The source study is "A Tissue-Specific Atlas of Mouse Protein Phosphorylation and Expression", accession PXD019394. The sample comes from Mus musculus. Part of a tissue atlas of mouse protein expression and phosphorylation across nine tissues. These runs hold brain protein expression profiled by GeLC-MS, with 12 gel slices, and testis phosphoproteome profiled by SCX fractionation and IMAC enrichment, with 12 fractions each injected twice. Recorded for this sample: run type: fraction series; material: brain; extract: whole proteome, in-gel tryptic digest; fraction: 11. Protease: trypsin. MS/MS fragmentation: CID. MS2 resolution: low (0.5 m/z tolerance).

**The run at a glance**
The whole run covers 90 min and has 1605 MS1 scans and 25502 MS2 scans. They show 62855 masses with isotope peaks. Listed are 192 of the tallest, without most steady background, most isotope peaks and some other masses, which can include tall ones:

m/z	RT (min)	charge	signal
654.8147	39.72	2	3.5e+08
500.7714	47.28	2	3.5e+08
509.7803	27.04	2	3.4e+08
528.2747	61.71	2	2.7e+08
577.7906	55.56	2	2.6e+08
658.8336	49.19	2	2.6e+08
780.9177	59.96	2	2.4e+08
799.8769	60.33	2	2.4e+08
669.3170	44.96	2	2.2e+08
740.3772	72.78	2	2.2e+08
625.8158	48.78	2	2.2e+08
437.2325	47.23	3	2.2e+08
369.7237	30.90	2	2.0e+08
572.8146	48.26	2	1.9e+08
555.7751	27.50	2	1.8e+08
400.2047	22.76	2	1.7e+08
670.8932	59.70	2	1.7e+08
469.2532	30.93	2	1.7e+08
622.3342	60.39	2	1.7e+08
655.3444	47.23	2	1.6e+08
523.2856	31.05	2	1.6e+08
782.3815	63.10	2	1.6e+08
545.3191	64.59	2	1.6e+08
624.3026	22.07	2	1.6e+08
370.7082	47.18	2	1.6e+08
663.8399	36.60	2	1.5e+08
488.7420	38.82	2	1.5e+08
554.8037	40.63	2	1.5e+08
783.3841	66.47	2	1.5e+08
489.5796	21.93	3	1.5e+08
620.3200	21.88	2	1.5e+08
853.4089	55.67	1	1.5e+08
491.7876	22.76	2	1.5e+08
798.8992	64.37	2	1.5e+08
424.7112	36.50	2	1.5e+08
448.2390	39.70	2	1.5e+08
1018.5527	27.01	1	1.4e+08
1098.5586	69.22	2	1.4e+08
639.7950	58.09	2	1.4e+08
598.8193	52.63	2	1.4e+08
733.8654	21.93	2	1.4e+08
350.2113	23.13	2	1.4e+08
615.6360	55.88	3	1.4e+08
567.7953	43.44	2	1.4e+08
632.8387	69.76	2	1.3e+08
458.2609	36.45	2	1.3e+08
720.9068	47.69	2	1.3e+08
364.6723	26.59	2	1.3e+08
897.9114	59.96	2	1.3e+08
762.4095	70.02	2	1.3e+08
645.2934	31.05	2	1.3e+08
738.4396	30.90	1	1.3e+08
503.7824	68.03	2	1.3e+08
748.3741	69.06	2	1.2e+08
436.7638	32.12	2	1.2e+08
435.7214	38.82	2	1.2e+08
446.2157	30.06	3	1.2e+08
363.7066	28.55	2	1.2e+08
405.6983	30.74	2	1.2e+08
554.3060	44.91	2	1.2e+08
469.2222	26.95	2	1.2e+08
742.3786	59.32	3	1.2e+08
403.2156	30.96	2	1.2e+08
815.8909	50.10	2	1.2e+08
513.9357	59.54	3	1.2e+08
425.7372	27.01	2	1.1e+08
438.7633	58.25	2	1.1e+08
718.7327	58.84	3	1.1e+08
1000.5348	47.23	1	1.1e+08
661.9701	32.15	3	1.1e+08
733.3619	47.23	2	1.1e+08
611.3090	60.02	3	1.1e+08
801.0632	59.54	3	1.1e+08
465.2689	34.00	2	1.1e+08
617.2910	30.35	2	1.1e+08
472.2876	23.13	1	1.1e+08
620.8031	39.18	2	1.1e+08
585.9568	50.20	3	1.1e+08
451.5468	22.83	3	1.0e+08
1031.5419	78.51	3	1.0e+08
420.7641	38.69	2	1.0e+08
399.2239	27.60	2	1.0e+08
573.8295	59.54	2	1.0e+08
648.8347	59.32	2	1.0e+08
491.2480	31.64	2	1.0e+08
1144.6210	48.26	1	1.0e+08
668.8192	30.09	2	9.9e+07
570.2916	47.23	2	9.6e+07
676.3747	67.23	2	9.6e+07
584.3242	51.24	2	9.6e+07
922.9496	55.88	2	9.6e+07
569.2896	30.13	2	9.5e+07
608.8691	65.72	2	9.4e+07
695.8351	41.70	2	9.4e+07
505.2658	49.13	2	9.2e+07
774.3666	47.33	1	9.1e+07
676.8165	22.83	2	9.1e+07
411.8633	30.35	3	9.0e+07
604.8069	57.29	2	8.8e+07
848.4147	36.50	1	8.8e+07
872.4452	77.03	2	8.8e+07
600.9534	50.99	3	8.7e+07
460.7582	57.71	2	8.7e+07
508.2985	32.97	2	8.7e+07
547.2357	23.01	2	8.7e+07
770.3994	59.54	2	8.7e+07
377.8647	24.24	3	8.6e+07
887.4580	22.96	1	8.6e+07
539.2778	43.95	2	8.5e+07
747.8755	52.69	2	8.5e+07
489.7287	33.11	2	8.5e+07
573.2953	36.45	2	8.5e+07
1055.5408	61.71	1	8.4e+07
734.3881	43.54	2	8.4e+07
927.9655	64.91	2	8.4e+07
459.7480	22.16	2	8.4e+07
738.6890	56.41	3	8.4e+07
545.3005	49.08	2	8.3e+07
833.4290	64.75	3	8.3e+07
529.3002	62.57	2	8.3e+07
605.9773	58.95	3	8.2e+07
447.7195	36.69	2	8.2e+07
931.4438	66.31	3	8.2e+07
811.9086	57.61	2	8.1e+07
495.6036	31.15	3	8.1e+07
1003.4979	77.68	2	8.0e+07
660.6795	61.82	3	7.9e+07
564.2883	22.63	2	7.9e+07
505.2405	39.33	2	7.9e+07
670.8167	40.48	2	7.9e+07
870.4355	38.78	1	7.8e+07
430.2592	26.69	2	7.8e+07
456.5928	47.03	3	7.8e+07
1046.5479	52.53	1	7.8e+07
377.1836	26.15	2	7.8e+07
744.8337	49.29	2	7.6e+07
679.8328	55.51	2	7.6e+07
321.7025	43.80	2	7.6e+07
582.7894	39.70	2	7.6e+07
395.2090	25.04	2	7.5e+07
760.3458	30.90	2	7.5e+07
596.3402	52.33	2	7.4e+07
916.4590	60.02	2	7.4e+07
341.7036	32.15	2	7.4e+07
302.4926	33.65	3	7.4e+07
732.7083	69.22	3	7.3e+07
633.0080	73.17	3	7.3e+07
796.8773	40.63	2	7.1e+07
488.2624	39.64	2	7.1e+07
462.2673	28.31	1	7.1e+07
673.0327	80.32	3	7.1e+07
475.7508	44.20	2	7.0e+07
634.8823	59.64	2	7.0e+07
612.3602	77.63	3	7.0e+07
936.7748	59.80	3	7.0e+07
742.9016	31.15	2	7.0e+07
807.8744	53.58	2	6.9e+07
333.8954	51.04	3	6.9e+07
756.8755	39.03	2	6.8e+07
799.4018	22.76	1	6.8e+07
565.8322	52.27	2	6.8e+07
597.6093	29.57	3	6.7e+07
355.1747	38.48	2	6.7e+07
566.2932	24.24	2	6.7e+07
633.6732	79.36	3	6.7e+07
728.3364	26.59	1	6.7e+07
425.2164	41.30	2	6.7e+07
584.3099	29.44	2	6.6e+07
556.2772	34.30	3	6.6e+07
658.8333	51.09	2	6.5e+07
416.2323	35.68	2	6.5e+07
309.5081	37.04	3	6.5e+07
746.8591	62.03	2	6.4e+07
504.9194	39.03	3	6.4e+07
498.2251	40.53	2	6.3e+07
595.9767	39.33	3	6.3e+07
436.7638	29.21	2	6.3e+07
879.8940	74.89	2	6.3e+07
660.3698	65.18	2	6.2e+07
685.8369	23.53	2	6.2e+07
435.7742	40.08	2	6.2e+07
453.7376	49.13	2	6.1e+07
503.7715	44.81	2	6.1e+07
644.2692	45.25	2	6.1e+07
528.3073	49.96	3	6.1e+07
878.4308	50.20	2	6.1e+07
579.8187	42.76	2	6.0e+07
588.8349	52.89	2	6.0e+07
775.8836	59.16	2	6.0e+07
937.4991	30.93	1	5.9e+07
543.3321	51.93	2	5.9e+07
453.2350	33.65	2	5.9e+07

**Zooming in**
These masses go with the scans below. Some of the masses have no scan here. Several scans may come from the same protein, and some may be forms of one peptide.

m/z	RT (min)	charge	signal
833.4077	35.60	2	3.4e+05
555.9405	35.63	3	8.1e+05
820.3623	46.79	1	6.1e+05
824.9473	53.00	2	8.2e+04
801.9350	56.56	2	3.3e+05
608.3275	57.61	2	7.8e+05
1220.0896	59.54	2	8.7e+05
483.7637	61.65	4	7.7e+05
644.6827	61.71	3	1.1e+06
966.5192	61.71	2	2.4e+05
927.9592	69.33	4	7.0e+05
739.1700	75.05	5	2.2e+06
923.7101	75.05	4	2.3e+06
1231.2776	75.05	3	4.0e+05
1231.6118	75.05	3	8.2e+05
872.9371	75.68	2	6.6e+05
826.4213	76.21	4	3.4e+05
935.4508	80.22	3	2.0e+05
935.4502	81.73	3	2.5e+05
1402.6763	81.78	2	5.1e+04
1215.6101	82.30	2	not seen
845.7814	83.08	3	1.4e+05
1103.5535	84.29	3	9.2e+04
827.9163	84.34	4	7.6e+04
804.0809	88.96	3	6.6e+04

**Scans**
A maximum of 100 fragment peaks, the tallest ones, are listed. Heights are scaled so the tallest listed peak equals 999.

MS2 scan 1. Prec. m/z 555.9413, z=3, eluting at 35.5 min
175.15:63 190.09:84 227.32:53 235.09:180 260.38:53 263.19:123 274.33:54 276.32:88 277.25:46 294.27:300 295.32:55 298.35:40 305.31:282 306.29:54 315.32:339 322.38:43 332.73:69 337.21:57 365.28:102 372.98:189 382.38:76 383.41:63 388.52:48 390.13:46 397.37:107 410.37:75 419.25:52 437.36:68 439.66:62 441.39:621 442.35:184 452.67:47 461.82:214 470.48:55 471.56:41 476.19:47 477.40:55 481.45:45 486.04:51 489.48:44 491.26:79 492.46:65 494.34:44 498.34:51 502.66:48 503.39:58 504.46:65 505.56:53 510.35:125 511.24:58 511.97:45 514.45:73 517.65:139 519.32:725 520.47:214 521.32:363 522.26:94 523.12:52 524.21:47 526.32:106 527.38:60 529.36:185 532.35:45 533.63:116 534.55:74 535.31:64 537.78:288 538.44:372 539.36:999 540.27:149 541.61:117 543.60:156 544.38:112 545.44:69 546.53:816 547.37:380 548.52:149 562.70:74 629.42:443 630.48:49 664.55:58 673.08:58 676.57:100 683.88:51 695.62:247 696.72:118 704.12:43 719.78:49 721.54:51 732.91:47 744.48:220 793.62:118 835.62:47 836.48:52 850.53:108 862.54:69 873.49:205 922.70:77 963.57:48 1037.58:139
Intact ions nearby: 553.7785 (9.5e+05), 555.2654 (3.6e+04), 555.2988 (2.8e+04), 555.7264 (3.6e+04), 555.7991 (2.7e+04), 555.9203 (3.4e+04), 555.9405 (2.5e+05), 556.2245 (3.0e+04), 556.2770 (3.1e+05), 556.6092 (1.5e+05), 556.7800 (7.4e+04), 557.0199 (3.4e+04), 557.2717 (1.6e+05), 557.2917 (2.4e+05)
Likeliest peptide: LVHSNLEEDPEEVR
ID confidence: 0.99
Source protein: Intraflagellar transport protein 22 homolog (Ift22, Q9DAI2)
Peak labels:
  175.15 y1
  274.33 y2
  276.32 b5^2
  315.32 y5^2
  322.38 a3
  372.98 y6^2
  397.37 b7^2
  461.82 b8^2
  510.35 b9-18^2
  519.32 b9^2
  532.35 y4
  629.42 y5
  630.48 y5 13C
  664.55 b6
  744.48 y6
  793.62 b7
  873.49 y7
  1037.58 b9

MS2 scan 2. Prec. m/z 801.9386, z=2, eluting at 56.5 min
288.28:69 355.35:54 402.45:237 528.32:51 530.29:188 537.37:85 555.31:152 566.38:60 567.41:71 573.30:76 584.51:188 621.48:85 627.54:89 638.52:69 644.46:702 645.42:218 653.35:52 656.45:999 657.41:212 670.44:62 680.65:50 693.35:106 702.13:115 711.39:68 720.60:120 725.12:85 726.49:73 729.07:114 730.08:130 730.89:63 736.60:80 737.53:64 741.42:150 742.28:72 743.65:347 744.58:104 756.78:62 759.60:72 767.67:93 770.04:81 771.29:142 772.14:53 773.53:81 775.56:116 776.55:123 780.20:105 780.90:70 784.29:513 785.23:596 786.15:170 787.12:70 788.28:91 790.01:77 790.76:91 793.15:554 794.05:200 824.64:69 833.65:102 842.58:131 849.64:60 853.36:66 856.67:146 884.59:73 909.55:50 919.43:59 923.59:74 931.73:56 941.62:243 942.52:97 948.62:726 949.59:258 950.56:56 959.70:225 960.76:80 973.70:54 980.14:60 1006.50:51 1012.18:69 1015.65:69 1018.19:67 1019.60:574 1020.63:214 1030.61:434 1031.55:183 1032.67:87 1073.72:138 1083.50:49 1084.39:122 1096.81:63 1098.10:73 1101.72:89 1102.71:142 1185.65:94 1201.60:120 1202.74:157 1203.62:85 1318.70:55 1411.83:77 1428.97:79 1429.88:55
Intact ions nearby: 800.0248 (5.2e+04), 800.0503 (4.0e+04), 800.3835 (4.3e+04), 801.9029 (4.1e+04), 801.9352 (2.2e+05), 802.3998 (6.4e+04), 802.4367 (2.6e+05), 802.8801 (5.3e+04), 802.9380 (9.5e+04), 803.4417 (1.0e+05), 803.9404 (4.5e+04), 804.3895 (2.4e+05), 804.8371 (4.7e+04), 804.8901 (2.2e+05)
Likeliest peptide: VTSLTAC[+71.0371]LVNQNLR
ID confidence: 0.90
Source protein: Thy-1 membrane glycoprotein (Thy1, P01831)
Peak labels:
  402.45 y3
  530.29 y4
  555.31 b6-18
  573.30 b6
  627.54 y5-17
  644.46 y5
  645.42 y5 13C
  702.13 y12^2
  726.49 y6-17
  743.65 y6
  744.58 y6 13C
  793.15 precursor-18^2
  842.58 b8-18
  856.67 y7
  931.73 a9
  941.62 b9-18
  942.52 b9-18 13C
  959.70 b9
  960.76 b9 13C
  1030.61 y8
  1031.55 y8 13C
  1073.72 b10
  1101.72 y9
  1185.65 y10-17
  1201.60 b11
  1202.74 y10
  1203.62 y10 13C
  1411.83 b13-17
  1428.97 b13
  1429.88 b13 13C

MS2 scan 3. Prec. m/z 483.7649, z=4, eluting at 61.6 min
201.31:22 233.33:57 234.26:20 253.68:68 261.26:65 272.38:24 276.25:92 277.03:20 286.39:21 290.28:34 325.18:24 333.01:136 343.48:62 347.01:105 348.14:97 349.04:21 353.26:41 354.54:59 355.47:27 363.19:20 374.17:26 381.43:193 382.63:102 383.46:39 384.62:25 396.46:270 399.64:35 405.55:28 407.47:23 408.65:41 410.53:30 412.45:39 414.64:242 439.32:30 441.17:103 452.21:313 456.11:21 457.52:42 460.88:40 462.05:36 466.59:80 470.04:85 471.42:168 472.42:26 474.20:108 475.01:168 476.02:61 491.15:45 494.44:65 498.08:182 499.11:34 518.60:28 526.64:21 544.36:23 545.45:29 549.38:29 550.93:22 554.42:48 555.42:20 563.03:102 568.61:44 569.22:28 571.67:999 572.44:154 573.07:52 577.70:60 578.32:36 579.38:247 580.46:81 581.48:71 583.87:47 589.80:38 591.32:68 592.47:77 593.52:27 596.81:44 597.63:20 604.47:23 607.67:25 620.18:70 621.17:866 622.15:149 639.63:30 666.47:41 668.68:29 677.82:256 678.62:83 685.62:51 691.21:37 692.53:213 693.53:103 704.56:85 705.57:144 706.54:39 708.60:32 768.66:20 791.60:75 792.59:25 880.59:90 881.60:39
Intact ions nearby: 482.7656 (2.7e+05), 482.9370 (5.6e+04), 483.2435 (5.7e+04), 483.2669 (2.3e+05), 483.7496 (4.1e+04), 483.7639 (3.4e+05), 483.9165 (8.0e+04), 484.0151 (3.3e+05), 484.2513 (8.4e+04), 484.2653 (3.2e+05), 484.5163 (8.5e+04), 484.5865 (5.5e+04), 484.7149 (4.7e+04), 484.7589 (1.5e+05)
Likeliest peptide: DAHGVVIVFNADIPSHLK
ID confidence: 0.99
Source protein: Intraflagellar transport protein 22 homolog (Ift22, Q9DAI2)
Peak labels:
  347.01 b7^2
  381.43 b4 or y10^3
  396.46 b8^2
  414.64 y11^3
  441.17 y8^2
  452.21 y12^3
  470.04 b9^2
  498.08 y9^2
  571.67 y10^2
  579.38 b6
  580.46 b6 13C
  621.17 y11^2
  677.82 y12^2
  692.53 b7
  693.53 b7 13C
  880.59 y8
  881.60 y8 13C

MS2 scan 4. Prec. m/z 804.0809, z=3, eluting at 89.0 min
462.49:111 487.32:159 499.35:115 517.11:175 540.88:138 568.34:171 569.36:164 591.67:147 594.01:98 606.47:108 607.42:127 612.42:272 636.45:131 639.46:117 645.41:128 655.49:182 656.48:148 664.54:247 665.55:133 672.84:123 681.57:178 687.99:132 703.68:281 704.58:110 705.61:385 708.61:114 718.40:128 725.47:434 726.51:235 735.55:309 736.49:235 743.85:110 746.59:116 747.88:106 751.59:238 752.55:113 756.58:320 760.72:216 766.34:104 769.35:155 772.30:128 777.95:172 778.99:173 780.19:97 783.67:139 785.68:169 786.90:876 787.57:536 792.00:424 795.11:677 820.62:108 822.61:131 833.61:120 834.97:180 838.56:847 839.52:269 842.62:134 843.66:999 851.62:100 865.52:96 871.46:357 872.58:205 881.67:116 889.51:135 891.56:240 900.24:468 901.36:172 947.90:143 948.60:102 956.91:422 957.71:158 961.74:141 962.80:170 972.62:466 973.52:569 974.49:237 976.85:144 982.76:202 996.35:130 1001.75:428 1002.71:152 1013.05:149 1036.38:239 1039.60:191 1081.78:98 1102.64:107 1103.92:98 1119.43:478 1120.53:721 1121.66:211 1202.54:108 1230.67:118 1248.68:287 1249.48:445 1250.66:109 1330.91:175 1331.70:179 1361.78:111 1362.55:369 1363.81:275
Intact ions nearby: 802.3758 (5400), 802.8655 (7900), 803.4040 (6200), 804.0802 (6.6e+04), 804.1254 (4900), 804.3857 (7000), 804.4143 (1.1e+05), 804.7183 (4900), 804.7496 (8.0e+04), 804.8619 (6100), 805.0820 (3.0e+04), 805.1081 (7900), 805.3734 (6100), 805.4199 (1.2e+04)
Likeliest peptide: DAQALLLLYDITNQSSFDNIR
ID confidence: 0.99
Source protein: Ras-related protein Rab-37 (Rab37, Q9JKM7)
Peak labels:
  499.35 b5
  612.42 b6
  664.54 y5
  665.55 y5 13C
  705.61 y12^2
  725.47 b7
  726.51 b7 13C
  751.59 y6
  752.55 y6 13C
  786.90 y13^2 or b14^2
  838.56 b8 or y7
  843.66 y14^2
  900.24 y15^2
  956.91 y16^2
  1001.75 b9
  1002.71 b9 13C
  1013.05 y17^2

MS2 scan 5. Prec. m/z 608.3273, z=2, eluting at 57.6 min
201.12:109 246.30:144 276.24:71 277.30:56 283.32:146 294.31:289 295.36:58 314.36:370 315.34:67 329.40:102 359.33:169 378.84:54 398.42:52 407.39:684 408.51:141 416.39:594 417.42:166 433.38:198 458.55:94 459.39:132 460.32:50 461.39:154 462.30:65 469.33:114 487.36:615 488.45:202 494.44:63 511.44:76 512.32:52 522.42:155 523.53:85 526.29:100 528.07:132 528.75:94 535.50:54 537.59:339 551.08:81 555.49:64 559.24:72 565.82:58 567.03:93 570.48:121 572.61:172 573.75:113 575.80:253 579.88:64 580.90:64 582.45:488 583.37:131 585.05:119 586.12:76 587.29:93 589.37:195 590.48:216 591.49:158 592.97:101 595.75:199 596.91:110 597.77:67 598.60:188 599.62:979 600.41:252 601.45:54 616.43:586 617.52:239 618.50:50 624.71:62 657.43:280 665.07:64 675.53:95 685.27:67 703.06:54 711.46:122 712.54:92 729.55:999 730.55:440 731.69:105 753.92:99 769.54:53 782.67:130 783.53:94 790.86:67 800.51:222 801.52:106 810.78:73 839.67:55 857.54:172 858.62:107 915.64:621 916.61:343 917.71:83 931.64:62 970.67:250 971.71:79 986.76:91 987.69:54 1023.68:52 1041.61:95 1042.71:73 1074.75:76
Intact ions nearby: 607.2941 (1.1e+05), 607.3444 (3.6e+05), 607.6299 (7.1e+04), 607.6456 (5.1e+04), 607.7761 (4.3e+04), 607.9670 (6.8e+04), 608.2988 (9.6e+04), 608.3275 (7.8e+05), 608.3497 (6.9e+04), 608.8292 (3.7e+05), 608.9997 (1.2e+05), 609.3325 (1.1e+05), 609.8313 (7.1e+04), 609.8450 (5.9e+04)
Likeliest peptide: AASAWLEAGLAR
ID confidence: 0.99
Source protein: Phosphatidylglycerophosphatase and protein-tyrosine phosphatase 1 (Ptpmt1, Q66GT5)
Peak labels:
  246.30 y2
  283.32 b4-18
  359.33 y3
  398.42 y4-18
  416.39 y4
  417.42 y4 13C
  458.55 y8^2
  459.39 a5
  469.33 b5-18
  487.36 b5 or y5
  537.59 y10^2
  582.45 b6-18
  583.37 b6-18 13C
  599.62 precursor-18^2
  616.43 y6
  617.52 y6 13C
  711.46 b7-18
  729.55 y7
  730.55 y7 13C
  800.51 b8
  801.52 b8 13C
  857.54 b9
  858.62 b9 13C
  915.64 y8
  916.61 y8 13C
  970.67 b10
  971.71 b10 13C
  986.76 y9
  987.69 y9 13C
  1023.68 b11-18
  1041.61 b11
  1042.71 b11 13C

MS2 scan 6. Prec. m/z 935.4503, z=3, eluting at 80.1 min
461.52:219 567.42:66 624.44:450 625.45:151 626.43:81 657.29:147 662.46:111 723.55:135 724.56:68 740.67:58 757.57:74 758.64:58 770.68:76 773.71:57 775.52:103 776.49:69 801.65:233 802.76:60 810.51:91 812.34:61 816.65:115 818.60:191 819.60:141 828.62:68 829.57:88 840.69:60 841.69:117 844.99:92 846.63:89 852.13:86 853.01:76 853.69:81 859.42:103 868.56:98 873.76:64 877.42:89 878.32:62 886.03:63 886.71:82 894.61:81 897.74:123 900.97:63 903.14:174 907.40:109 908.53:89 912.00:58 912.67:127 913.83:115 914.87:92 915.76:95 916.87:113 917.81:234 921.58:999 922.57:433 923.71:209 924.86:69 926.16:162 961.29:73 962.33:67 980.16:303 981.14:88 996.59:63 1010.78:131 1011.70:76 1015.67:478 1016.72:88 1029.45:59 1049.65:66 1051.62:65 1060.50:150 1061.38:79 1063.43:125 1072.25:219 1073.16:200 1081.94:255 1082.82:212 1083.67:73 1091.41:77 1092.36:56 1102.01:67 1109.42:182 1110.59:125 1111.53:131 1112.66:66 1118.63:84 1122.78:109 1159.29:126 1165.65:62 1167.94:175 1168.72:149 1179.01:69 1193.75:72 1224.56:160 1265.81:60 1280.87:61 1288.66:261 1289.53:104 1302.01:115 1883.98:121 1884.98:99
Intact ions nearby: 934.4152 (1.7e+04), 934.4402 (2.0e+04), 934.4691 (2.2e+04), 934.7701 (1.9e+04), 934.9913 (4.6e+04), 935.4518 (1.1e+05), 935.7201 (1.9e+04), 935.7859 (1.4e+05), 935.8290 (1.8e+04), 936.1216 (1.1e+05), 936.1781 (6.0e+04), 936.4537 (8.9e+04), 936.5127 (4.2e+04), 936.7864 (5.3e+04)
Likeliest peptide: TTFVNVIASGQFNEDM[+15.9949]IPTVGFNMR
ID confidence: 0.90
Source protein: ADP-ribosylation factor-like protein 8A (Arl8a, Q8VEH3)
Peak labels:
  461.52 y8^2
  567.42 y4
  624.44 y5
  625.45 y5 13C
  662.46 b6
  723.55 y6
  724.56 y6 13C
  757.57 b7-18
  770.68 y13^2
  775.52 b7
  812.34 b15^2
  846.63 b8
  886.03 b16^2
  921.58 y8
  922.57 y8 13C
  980.16 y17^2
  1015.67 y18^2
  1072.25 y19^2
  1118.63 b11
  1265.81 b12
  1302.01 y23^2
  1883.98 b17
  1884.98 b17 13C

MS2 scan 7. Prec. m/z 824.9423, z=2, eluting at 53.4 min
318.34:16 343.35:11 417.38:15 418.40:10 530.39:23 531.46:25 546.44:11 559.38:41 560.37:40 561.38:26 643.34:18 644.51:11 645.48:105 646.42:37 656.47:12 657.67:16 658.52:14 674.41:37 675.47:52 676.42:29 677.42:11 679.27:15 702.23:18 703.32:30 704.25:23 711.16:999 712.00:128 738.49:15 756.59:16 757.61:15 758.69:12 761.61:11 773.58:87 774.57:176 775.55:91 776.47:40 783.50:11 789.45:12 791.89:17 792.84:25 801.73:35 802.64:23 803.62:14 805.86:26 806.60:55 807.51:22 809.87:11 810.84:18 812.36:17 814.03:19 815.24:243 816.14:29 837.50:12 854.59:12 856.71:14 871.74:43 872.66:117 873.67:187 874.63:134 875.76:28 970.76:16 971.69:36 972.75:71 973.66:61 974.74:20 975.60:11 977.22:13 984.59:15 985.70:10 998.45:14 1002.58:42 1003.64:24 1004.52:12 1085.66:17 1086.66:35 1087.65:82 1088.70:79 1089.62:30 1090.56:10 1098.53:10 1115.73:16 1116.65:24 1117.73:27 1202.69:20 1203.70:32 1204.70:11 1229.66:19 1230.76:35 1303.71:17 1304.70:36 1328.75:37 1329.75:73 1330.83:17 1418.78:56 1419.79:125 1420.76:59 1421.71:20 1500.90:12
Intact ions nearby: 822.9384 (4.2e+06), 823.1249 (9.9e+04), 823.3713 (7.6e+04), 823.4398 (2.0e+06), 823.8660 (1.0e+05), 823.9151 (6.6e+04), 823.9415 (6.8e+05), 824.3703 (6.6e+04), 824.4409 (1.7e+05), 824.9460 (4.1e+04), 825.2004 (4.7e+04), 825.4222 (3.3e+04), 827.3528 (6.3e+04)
Likeliest peptide: TERGSDVIIM[+15.9949]LVGNK as its M+1 isotope
ID confidence: 0.65
Runners-up: something else, 0.35
Source protein: Ras-related protein Rab-6A (Rab6a, P35279) (or a close relative), if the peptide is right
Peak labels:
  530.39 y5
  559.38 y10^2
  773.58 y7-17 or y14^2
  815.24 precursor-18^2
  971.69 b9
  1002.58 y9
  1003.64 y9 13C
  1117.73 y10
  1203.70 a11

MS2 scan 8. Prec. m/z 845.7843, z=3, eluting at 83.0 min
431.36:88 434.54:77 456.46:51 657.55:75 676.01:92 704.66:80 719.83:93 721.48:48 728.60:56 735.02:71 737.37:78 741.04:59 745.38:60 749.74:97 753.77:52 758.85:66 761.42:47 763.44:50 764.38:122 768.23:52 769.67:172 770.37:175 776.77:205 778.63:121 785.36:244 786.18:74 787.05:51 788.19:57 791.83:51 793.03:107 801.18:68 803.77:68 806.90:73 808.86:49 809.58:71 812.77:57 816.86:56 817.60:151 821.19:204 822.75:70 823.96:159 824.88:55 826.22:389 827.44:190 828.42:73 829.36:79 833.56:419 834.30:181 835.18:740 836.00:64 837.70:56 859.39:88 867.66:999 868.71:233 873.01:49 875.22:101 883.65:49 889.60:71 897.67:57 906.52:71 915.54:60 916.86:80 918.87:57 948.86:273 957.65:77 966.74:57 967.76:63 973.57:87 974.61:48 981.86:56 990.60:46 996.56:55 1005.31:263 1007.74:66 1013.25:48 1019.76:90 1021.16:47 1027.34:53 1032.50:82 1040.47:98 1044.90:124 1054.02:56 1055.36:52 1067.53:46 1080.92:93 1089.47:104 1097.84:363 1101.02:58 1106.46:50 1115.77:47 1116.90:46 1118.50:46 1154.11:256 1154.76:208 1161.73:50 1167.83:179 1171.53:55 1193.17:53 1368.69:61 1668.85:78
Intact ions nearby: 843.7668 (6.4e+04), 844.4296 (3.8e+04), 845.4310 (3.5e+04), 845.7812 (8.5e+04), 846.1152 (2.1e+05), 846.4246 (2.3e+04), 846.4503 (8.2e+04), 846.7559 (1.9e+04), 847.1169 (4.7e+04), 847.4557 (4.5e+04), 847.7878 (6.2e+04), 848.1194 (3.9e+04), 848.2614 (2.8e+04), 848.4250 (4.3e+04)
Likeliest peptide: VELNALM[+15.9949]TDETISNVPILILGNK with a sodium ion in place of a proton (+21.982 Da) (unlocalised)
ID confidence: 0.90
Source protein: a variant or close relative of Small COPII coat GTPase SAR1B (Sar1b, Q9CQC9)
Peak labels:
  431.36 y4
  456.46 b4
  657.55 y6
  676.01 b12-18^2
  728.60 b13^2
  770.37 b7-17 or y7
  785.36 b14^2
  826.22 b15-18^2
  835.18 b15^2
  867.66 y8
  868.71 y8 13C
  875.22 y16^2
  883.65 b16^2
  948.86 y17^2
  966.74 y9
  1005.31 y18^2
  1040.47 y19^2
  1080.92 y10
  1097.84 y20^2
  1154.11 y21^2
  1167.83 y11
  1368.69 b12
  1668.85 b15

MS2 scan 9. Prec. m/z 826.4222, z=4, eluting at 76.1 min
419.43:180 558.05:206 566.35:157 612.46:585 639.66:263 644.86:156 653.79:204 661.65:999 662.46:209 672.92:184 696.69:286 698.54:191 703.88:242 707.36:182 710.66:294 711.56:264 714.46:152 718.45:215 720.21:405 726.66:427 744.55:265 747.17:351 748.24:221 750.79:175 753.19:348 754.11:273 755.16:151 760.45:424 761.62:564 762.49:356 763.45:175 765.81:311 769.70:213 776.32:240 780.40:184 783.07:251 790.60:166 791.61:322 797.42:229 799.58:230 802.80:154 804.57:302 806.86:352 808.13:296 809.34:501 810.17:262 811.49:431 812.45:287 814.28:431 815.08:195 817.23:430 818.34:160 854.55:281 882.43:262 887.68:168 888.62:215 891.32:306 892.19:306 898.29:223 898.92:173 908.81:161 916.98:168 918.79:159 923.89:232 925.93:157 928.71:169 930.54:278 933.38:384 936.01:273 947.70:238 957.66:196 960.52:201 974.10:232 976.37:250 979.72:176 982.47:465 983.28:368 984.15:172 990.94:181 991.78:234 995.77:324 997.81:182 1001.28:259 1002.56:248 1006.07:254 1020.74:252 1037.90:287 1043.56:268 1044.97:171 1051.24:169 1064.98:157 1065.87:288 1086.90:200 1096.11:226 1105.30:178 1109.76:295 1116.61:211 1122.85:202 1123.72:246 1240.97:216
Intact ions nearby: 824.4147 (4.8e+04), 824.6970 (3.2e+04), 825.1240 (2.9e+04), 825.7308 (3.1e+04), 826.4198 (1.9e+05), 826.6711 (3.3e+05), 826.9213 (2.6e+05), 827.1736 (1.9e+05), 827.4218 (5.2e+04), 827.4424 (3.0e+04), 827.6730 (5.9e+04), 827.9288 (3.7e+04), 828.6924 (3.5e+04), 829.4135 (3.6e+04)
Likeliest peptide: KLDLDNSGSLSVEEFM[+15.9949]SLPELQQNPLVQR
ID confidence: 0.90
Source protein: Calcineurin subunit B type 1 (Ppp3r1, Q63810)
Peak labels:
  612.46 y5
  661.65 y11^2
  726.66 y6
  744.55 b14^2
  761.62 y13^2
  854.55 y7
  891.32 b16^2
  908.81 y15^2
  930.54 b9
  982.47 y8
  983.28 y8 13C
  991.78 b18^2
  1037.90 y17^2
  1043.56 b10

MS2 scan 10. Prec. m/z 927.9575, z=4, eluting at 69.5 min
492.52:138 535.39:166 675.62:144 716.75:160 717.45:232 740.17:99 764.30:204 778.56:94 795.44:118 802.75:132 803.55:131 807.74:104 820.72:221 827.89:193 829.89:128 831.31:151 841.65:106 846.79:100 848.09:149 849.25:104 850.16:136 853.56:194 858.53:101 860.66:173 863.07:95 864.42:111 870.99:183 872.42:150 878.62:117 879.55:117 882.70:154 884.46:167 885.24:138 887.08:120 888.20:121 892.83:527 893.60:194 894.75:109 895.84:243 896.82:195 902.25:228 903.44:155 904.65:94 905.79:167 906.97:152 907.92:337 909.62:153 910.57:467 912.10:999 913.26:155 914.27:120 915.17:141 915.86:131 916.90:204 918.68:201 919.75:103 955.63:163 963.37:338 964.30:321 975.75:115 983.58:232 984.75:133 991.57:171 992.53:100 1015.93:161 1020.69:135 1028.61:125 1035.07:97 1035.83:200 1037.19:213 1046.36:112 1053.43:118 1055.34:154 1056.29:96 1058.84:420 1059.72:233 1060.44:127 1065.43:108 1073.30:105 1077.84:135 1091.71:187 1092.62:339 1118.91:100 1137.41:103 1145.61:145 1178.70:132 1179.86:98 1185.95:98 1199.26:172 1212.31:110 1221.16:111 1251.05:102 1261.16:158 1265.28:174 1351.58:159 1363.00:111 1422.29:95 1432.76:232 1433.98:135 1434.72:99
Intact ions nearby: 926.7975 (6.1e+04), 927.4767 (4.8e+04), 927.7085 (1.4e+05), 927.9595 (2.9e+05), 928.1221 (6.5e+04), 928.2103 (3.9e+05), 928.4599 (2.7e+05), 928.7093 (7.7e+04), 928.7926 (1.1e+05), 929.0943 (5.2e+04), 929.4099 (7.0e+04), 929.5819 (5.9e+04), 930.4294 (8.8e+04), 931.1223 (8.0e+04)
Likeliest peptide: LGQHVPTLHPTSEELTIAGM[+15.9949]TFTTFDLGGHEQAR as its M+1 isotope
ID confidence: 0.70
Runners-up: LGQHVPTLHPTSEELTIAGM[+15.9949]TFTTFDLGGHEQ[+0.9840]AR, 0.10; something else, 0.20
Source protein: a variant or close relative of Small COPII coat GTPase SAR1B (Sar1b, Q9CQC9)
Peak labels, assuming the first:
  535.39 b5
  892.83 y16^2
  963.37 b18^2
  983.58 b9
  991.57 b19^2
  1035.07 y19^2
  1058.84 y29^3
  1091.71 y20^2 or y30^3

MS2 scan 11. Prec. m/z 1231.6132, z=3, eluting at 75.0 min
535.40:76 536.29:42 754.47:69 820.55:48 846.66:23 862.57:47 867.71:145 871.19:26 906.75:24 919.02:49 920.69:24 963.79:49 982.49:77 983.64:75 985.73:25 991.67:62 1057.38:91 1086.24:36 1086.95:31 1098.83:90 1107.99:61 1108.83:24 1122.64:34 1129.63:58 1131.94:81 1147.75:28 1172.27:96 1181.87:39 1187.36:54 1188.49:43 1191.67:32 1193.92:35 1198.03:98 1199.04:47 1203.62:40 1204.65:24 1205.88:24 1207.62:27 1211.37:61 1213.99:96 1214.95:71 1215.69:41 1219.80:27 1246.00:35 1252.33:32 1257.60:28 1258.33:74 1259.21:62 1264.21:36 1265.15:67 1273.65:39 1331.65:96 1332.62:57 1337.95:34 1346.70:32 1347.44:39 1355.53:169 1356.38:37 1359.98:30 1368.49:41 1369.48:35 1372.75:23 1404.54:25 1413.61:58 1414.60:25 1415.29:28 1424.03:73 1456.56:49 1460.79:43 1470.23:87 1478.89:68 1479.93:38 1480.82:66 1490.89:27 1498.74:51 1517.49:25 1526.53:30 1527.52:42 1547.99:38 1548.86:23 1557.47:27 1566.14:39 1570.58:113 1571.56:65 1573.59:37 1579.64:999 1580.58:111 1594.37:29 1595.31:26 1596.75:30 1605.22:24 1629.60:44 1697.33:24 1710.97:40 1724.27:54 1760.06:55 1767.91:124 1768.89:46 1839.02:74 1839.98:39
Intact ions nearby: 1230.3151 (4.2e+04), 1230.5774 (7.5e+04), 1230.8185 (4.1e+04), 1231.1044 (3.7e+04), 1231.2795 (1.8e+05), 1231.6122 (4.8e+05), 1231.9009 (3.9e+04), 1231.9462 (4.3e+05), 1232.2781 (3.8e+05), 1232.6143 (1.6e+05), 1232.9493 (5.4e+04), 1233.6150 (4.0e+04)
Likeliest peptide: unidentified

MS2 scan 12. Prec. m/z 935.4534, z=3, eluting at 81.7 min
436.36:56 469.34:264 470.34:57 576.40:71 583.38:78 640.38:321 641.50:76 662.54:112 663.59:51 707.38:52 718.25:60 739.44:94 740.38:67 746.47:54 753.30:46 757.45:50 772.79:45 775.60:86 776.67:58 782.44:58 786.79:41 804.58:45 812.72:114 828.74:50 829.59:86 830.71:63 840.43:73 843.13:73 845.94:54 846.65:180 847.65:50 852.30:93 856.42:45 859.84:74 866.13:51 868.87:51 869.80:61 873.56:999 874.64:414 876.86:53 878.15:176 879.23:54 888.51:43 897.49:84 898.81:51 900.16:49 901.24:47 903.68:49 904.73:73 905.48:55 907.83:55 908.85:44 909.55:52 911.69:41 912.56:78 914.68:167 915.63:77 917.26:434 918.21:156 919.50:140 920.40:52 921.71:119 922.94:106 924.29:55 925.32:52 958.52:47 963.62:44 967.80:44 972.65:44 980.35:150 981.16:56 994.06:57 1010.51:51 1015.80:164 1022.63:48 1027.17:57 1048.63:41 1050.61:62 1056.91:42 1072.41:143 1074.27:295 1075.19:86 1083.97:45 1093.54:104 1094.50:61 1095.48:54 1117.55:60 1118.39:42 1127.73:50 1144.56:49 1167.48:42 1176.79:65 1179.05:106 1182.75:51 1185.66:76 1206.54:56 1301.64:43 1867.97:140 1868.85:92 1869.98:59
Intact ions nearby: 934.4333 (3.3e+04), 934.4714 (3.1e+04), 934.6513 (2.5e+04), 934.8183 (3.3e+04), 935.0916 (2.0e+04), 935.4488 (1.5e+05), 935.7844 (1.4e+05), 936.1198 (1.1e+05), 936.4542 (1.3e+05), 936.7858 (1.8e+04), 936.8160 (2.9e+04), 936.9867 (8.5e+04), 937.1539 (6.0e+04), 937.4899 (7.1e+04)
Same precursor as scan 6, but 2 min later. A modification may sit on another residue here, which would move the fragments between the two sites. The peaks in common include scan 6's b6, b7, b8, b15^2, y17^2, y18^2, y19^2 and y23^2.
Likeliest peptide: TTFVNVIASGQFNEDMIPTVGFNM[+15.9949]R
ID confidence: 0.99
Source protein: ADP-ribosylation factor-like protein 8A (Arl8a, Q8VEH3)
Peak labels:
  436.36 y3
  469.34 y8^2
  583.38 y4
  640.38 y5
  641.50 y5 13C
  662.54 b6
  663.59 b6 13C
  739.44 y6
  757.45 b7-18
  775.60 b7
  812.72 b15^2
  829.59 b8-17
  840.43 y7
  846.65 b8
  847.65 b8 13C
  878.15 b16^2
  919.50 y8-18
  920.40 y8-18 13C
  972.65 b10-18
  980.35 y17^2
  1015.80 y18^2
  1050.61 y9
  1072.41 y19^2
  1074.27 b20-18^2
  1179.05 y21^2
  1301.64 y23^2
  1867.97 b17
  1868.85 b17 13C

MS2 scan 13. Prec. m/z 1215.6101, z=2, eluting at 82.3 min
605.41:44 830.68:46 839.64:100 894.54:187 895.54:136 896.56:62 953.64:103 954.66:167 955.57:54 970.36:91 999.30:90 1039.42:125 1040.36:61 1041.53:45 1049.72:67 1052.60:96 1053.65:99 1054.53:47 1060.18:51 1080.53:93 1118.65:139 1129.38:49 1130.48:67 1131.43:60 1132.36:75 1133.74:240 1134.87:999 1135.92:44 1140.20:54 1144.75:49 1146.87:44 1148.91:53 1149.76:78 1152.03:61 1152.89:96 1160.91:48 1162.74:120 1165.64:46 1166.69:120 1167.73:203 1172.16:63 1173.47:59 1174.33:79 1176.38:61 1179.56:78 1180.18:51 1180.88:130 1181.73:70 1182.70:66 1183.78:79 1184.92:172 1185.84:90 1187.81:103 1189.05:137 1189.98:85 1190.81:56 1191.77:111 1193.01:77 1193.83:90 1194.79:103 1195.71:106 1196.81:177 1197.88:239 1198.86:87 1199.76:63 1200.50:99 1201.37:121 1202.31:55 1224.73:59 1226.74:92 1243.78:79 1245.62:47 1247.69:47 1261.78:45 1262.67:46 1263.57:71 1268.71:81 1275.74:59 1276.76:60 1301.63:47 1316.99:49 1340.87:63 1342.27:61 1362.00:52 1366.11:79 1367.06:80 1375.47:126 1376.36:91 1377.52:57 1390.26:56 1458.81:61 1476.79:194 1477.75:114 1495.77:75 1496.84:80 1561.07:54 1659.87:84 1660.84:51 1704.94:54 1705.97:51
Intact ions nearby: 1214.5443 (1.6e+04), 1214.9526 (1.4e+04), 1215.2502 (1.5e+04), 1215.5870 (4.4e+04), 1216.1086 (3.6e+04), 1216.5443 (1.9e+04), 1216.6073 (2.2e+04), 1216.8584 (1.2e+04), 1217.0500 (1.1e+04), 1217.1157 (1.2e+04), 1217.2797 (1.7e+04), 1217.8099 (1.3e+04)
Likeliest peptide: DSTVAVVVYDITNVN[+0.9840]SFQQTTK
ID confidence: 0.65
Runners-up: DSTVAVVVYDITNVNSFQQTTK as its M+1 isotope, 0.05; DSTVAVVVYDITN[+0.9840]VNSFQQTTK, 0.05; something else, 0.25
Source protein: Ras-related protein Rab-6A (Rab6a, P35279), if the peptide is right
Peak labels, assuming the first:
  605.41 y5
  839.64 y7
  954.66 y8
  955.57 y8 13C
  1049.72 b10
  1053.65 y9
  1054.53 y9 13C
  1134.87 a11
  1144.75 b11-18
  1162.74 b11
  1167.73 y10
  1268.71 y11
  1458.81 b14-18
  1476.79 b14
  1477.75 b14 13C
  1496.84 y13
  1659.87 y14

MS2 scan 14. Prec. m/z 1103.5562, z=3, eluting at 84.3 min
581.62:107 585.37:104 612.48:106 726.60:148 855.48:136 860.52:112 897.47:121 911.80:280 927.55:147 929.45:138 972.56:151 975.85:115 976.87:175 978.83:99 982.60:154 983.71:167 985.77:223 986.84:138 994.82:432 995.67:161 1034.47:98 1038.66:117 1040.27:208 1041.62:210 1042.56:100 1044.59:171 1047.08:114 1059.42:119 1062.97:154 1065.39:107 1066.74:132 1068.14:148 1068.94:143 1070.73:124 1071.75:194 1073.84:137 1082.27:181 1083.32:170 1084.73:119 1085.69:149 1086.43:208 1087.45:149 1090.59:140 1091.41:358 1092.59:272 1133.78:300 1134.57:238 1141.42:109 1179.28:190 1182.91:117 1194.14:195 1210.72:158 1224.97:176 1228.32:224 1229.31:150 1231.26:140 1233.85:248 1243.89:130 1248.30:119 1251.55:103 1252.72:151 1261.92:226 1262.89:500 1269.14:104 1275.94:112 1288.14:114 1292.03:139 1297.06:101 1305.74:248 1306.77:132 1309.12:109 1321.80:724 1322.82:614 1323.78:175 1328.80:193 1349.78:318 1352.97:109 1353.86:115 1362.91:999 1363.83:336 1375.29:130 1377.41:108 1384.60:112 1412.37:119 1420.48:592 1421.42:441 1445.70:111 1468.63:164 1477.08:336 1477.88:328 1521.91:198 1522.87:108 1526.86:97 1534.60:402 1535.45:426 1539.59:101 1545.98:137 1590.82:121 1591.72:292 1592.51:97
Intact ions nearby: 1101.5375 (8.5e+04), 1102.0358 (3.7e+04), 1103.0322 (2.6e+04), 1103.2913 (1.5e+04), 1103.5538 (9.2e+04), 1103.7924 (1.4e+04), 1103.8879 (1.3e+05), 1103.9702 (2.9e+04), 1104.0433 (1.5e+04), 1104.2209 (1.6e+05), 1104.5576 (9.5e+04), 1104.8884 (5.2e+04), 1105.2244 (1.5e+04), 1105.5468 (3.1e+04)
Likeliest peptide: no confident match

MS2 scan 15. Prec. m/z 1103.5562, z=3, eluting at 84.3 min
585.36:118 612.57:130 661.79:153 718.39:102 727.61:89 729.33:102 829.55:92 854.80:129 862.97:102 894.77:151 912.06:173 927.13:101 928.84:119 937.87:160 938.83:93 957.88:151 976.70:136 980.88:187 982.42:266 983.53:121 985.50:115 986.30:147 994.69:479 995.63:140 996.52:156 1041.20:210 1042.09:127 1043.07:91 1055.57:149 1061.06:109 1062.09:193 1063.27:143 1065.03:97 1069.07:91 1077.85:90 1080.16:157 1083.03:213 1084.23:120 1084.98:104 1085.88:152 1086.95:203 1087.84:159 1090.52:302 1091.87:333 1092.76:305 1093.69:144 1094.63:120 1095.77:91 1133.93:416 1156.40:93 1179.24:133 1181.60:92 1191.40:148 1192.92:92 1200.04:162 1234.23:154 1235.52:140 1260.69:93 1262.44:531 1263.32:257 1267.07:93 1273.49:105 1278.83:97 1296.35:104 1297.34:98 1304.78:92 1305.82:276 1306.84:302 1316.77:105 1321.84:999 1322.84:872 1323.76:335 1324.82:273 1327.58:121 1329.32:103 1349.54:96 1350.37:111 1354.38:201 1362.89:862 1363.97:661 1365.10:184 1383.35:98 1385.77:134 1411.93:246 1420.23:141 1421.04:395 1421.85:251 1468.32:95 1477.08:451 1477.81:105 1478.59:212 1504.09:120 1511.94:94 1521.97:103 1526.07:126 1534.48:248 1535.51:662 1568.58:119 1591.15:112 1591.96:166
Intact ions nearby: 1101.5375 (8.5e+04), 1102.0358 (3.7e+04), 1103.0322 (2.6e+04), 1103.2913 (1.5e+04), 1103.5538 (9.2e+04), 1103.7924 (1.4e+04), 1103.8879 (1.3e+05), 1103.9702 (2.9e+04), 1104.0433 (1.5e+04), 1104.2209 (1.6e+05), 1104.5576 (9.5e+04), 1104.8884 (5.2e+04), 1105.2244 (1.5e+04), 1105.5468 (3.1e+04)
Relative to scan 9, this peptide measures about 5.99 Da heavier. Recurring here: scan 9's y5 and y8. Moved by the same mass, divided by the ion's charge: that scan's b18^2 to 994.69.
Likeliest peptide: KLDLDNSGSLSVEEFMSLPELQQNPLVQR, carrying a sodium ion in place of a proton (+21.982 Da) at an undetermined site
ID confidence: 0.90
Source protein: Calcineurin subunit B type 1 (Ppp3r1, Q63810)
Peak labels:
  585.36 b5
  612.57 y5
  937.87 b17^2
  982.42 y8
  983.53 y8 13C
  994.69 b18^2
  1090.52 y18^2
  1133.93 y19^2
  1262.44 y22^2
  1305.82 y23^2
  1321.84 y11
  1322.84 y11 13C
  1362.89 y24^2
  1420.23 y25^2
  1477.08 y26^2
  1504.09 b27^2
  1521.97 y13
  1534.48 y27^2

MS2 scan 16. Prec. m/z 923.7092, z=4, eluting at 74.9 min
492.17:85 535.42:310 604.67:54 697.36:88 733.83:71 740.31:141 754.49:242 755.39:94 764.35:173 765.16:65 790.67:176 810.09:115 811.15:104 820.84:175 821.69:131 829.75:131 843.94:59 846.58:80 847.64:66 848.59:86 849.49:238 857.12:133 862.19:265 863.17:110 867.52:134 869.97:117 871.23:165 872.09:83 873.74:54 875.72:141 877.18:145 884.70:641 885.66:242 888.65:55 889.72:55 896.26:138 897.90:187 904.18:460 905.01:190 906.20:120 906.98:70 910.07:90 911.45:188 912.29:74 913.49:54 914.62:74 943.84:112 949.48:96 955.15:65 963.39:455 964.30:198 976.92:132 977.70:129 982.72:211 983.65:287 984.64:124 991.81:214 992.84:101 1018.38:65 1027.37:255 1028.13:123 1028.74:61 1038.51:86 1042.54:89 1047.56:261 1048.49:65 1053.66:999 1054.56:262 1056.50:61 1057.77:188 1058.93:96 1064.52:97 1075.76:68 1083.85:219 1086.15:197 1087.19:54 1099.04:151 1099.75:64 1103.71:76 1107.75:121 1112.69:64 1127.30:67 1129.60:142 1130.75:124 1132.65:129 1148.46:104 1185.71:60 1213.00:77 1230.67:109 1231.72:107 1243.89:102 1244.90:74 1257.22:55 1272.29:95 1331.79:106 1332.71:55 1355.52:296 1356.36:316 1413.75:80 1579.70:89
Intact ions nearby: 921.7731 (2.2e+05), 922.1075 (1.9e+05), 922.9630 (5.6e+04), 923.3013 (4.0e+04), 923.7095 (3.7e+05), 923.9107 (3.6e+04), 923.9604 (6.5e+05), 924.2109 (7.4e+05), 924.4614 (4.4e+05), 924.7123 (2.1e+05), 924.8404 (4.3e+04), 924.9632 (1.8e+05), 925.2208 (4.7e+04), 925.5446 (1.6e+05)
Likeliest peptide: LGQHVPTLHPTSEELTIAGMTFTTFDLGGHEQAR
ID confidence: 0.99
Source protein: a variant or close relative of Small COPII coat GTPase SAR1B (Sar1b, Q9CQC9)
Peak labels:
  535.42 b5
  697.36 y6
  754.49 y7
  755.39 y7 13C
  790.67 y14^2
  846.58 b8
  867.52 y8
  871.23 b16^2
  884.70 y16^2
  904.18 y25^3 or b25^3
  963.39 b18^2
  976.92 y18^2
  982.72 y9 or b19-18^2
  983.65 b9
  984.64 b9 13C
  991.81 b19^2
  1027.37 y19^2
  1053.66 y29^3
  1083.85 y20^2
  1107.75 b21^2
  1112.69 y10-17
  1129.60 y10
  1130.75 y10 13C
  1148.46 y21^2
  1213.00 y22^2
  1230.67 y11
  1331.79 y12
  1332.71 y12 13C
  1355.52 y25^2
  1579.70 y29^2 or y14

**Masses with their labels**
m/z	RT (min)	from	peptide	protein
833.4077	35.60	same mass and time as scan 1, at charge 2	LVHSNLEEDPEEVR	Ift22
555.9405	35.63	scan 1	LVHSNLEEDPEEVR	Ift22
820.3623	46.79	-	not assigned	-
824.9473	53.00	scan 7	TERGSDVIIM[+15.9949]LVGNK as its M+1 isotope (uncertain)	Rab6a (or a close relative), if the peptide is right
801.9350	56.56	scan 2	VTSLTAC[+71.0371]LVNQNLR	Thy1
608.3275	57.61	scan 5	AASAWLEAGLAR	Ptpmt1
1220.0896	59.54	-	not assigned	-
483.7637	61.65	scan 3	DAHGVVIVFNADIPSHLK	Ift22
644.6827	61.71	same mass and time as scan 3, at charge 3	DAHGVVIVFNADIPSHLK	Ift22
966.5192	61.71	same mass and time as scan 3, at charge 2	DAHGVVIVFNADIPSHLK	Ift22
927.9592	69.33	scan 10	LGQHVPTLHPTSEELTIAGM[+15.9949]TFTTFDLGGHEQAR as its M+1 isotope (uncertain)	a variant or close relative of Sar1b
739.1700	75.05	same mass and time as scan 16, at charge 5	LGQHVPTLHPTSEELTIAGMTFTTFDLGGHEQAR	a variant or close relative of Sar1b
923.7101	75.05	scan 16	LGQHVPTLHPTSEELTIAGMTFTTFDLGGHEQAR	a variant or close relative of Sar1b
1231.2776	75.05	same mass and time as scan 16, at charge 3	LGQHVPTLHPTSEELTIAGMTFTTFDLGGHEQAR	a variant or close relative of Sar1b
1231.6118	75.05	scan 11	not assigned	-
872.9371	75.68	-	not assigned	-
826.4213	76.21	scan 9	KLDLDNSGSLSVEEFM[+15.9949]SLPELQQNPLVQR	Ppp3r1
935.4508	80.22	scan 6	TTFVNVIASGQFNEDM[+15.9949]IPTVGFNMR	Arl8a
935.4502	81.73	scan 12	TTFVNVIASGQFNEDMIPTVGFNM[+15.9949]R	Arl8a
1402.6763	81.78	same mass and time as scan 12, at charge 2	TTFVNVIASGQFNEDMIPTVGFNM[+15.9949]R	Arl8a
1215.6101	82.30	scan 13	DSTVAVVVYDITNVN[+0.9840]SFQQTTK (uncertain)	Rab6a, if the peptide is right
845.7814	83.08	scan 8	VELNALM[+15.9949]TDETISNVPILILGNK + a sodium ion in place of a proton (+21.982 Da) (site open)	a variant or close relative of Sar1b
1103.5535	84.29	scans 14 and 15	KLDLDNSGSLSVEEFMSLPELQQNPLVQR with a sodium ion in place of a proton (+21.982 Da) (unlocalised)	Ppp3r1
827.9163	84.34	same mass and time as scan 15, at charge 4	KLDLDNSGSLSVEEFMSLPELQQNPLVQR with a sodium ion in place of a proton (+21.982 Da); the site is not settled	Ppp3r1
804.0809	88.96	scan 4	DAQALLLLYDITNQSSFDNIR	Rab37

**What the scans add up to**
- Scans 1 and 3: 2 peptides of Intraflagellar transport protein 22 homolog (Ift22, Q9DAI2). These scans cover residues 80-97 and 145-158 of its 185 residues.
- Scans 8, 10 and 16: 2 peptides of Small COPII coat GTPase SAR1B (Sar1b, Q9CQC9) or of its close relatives.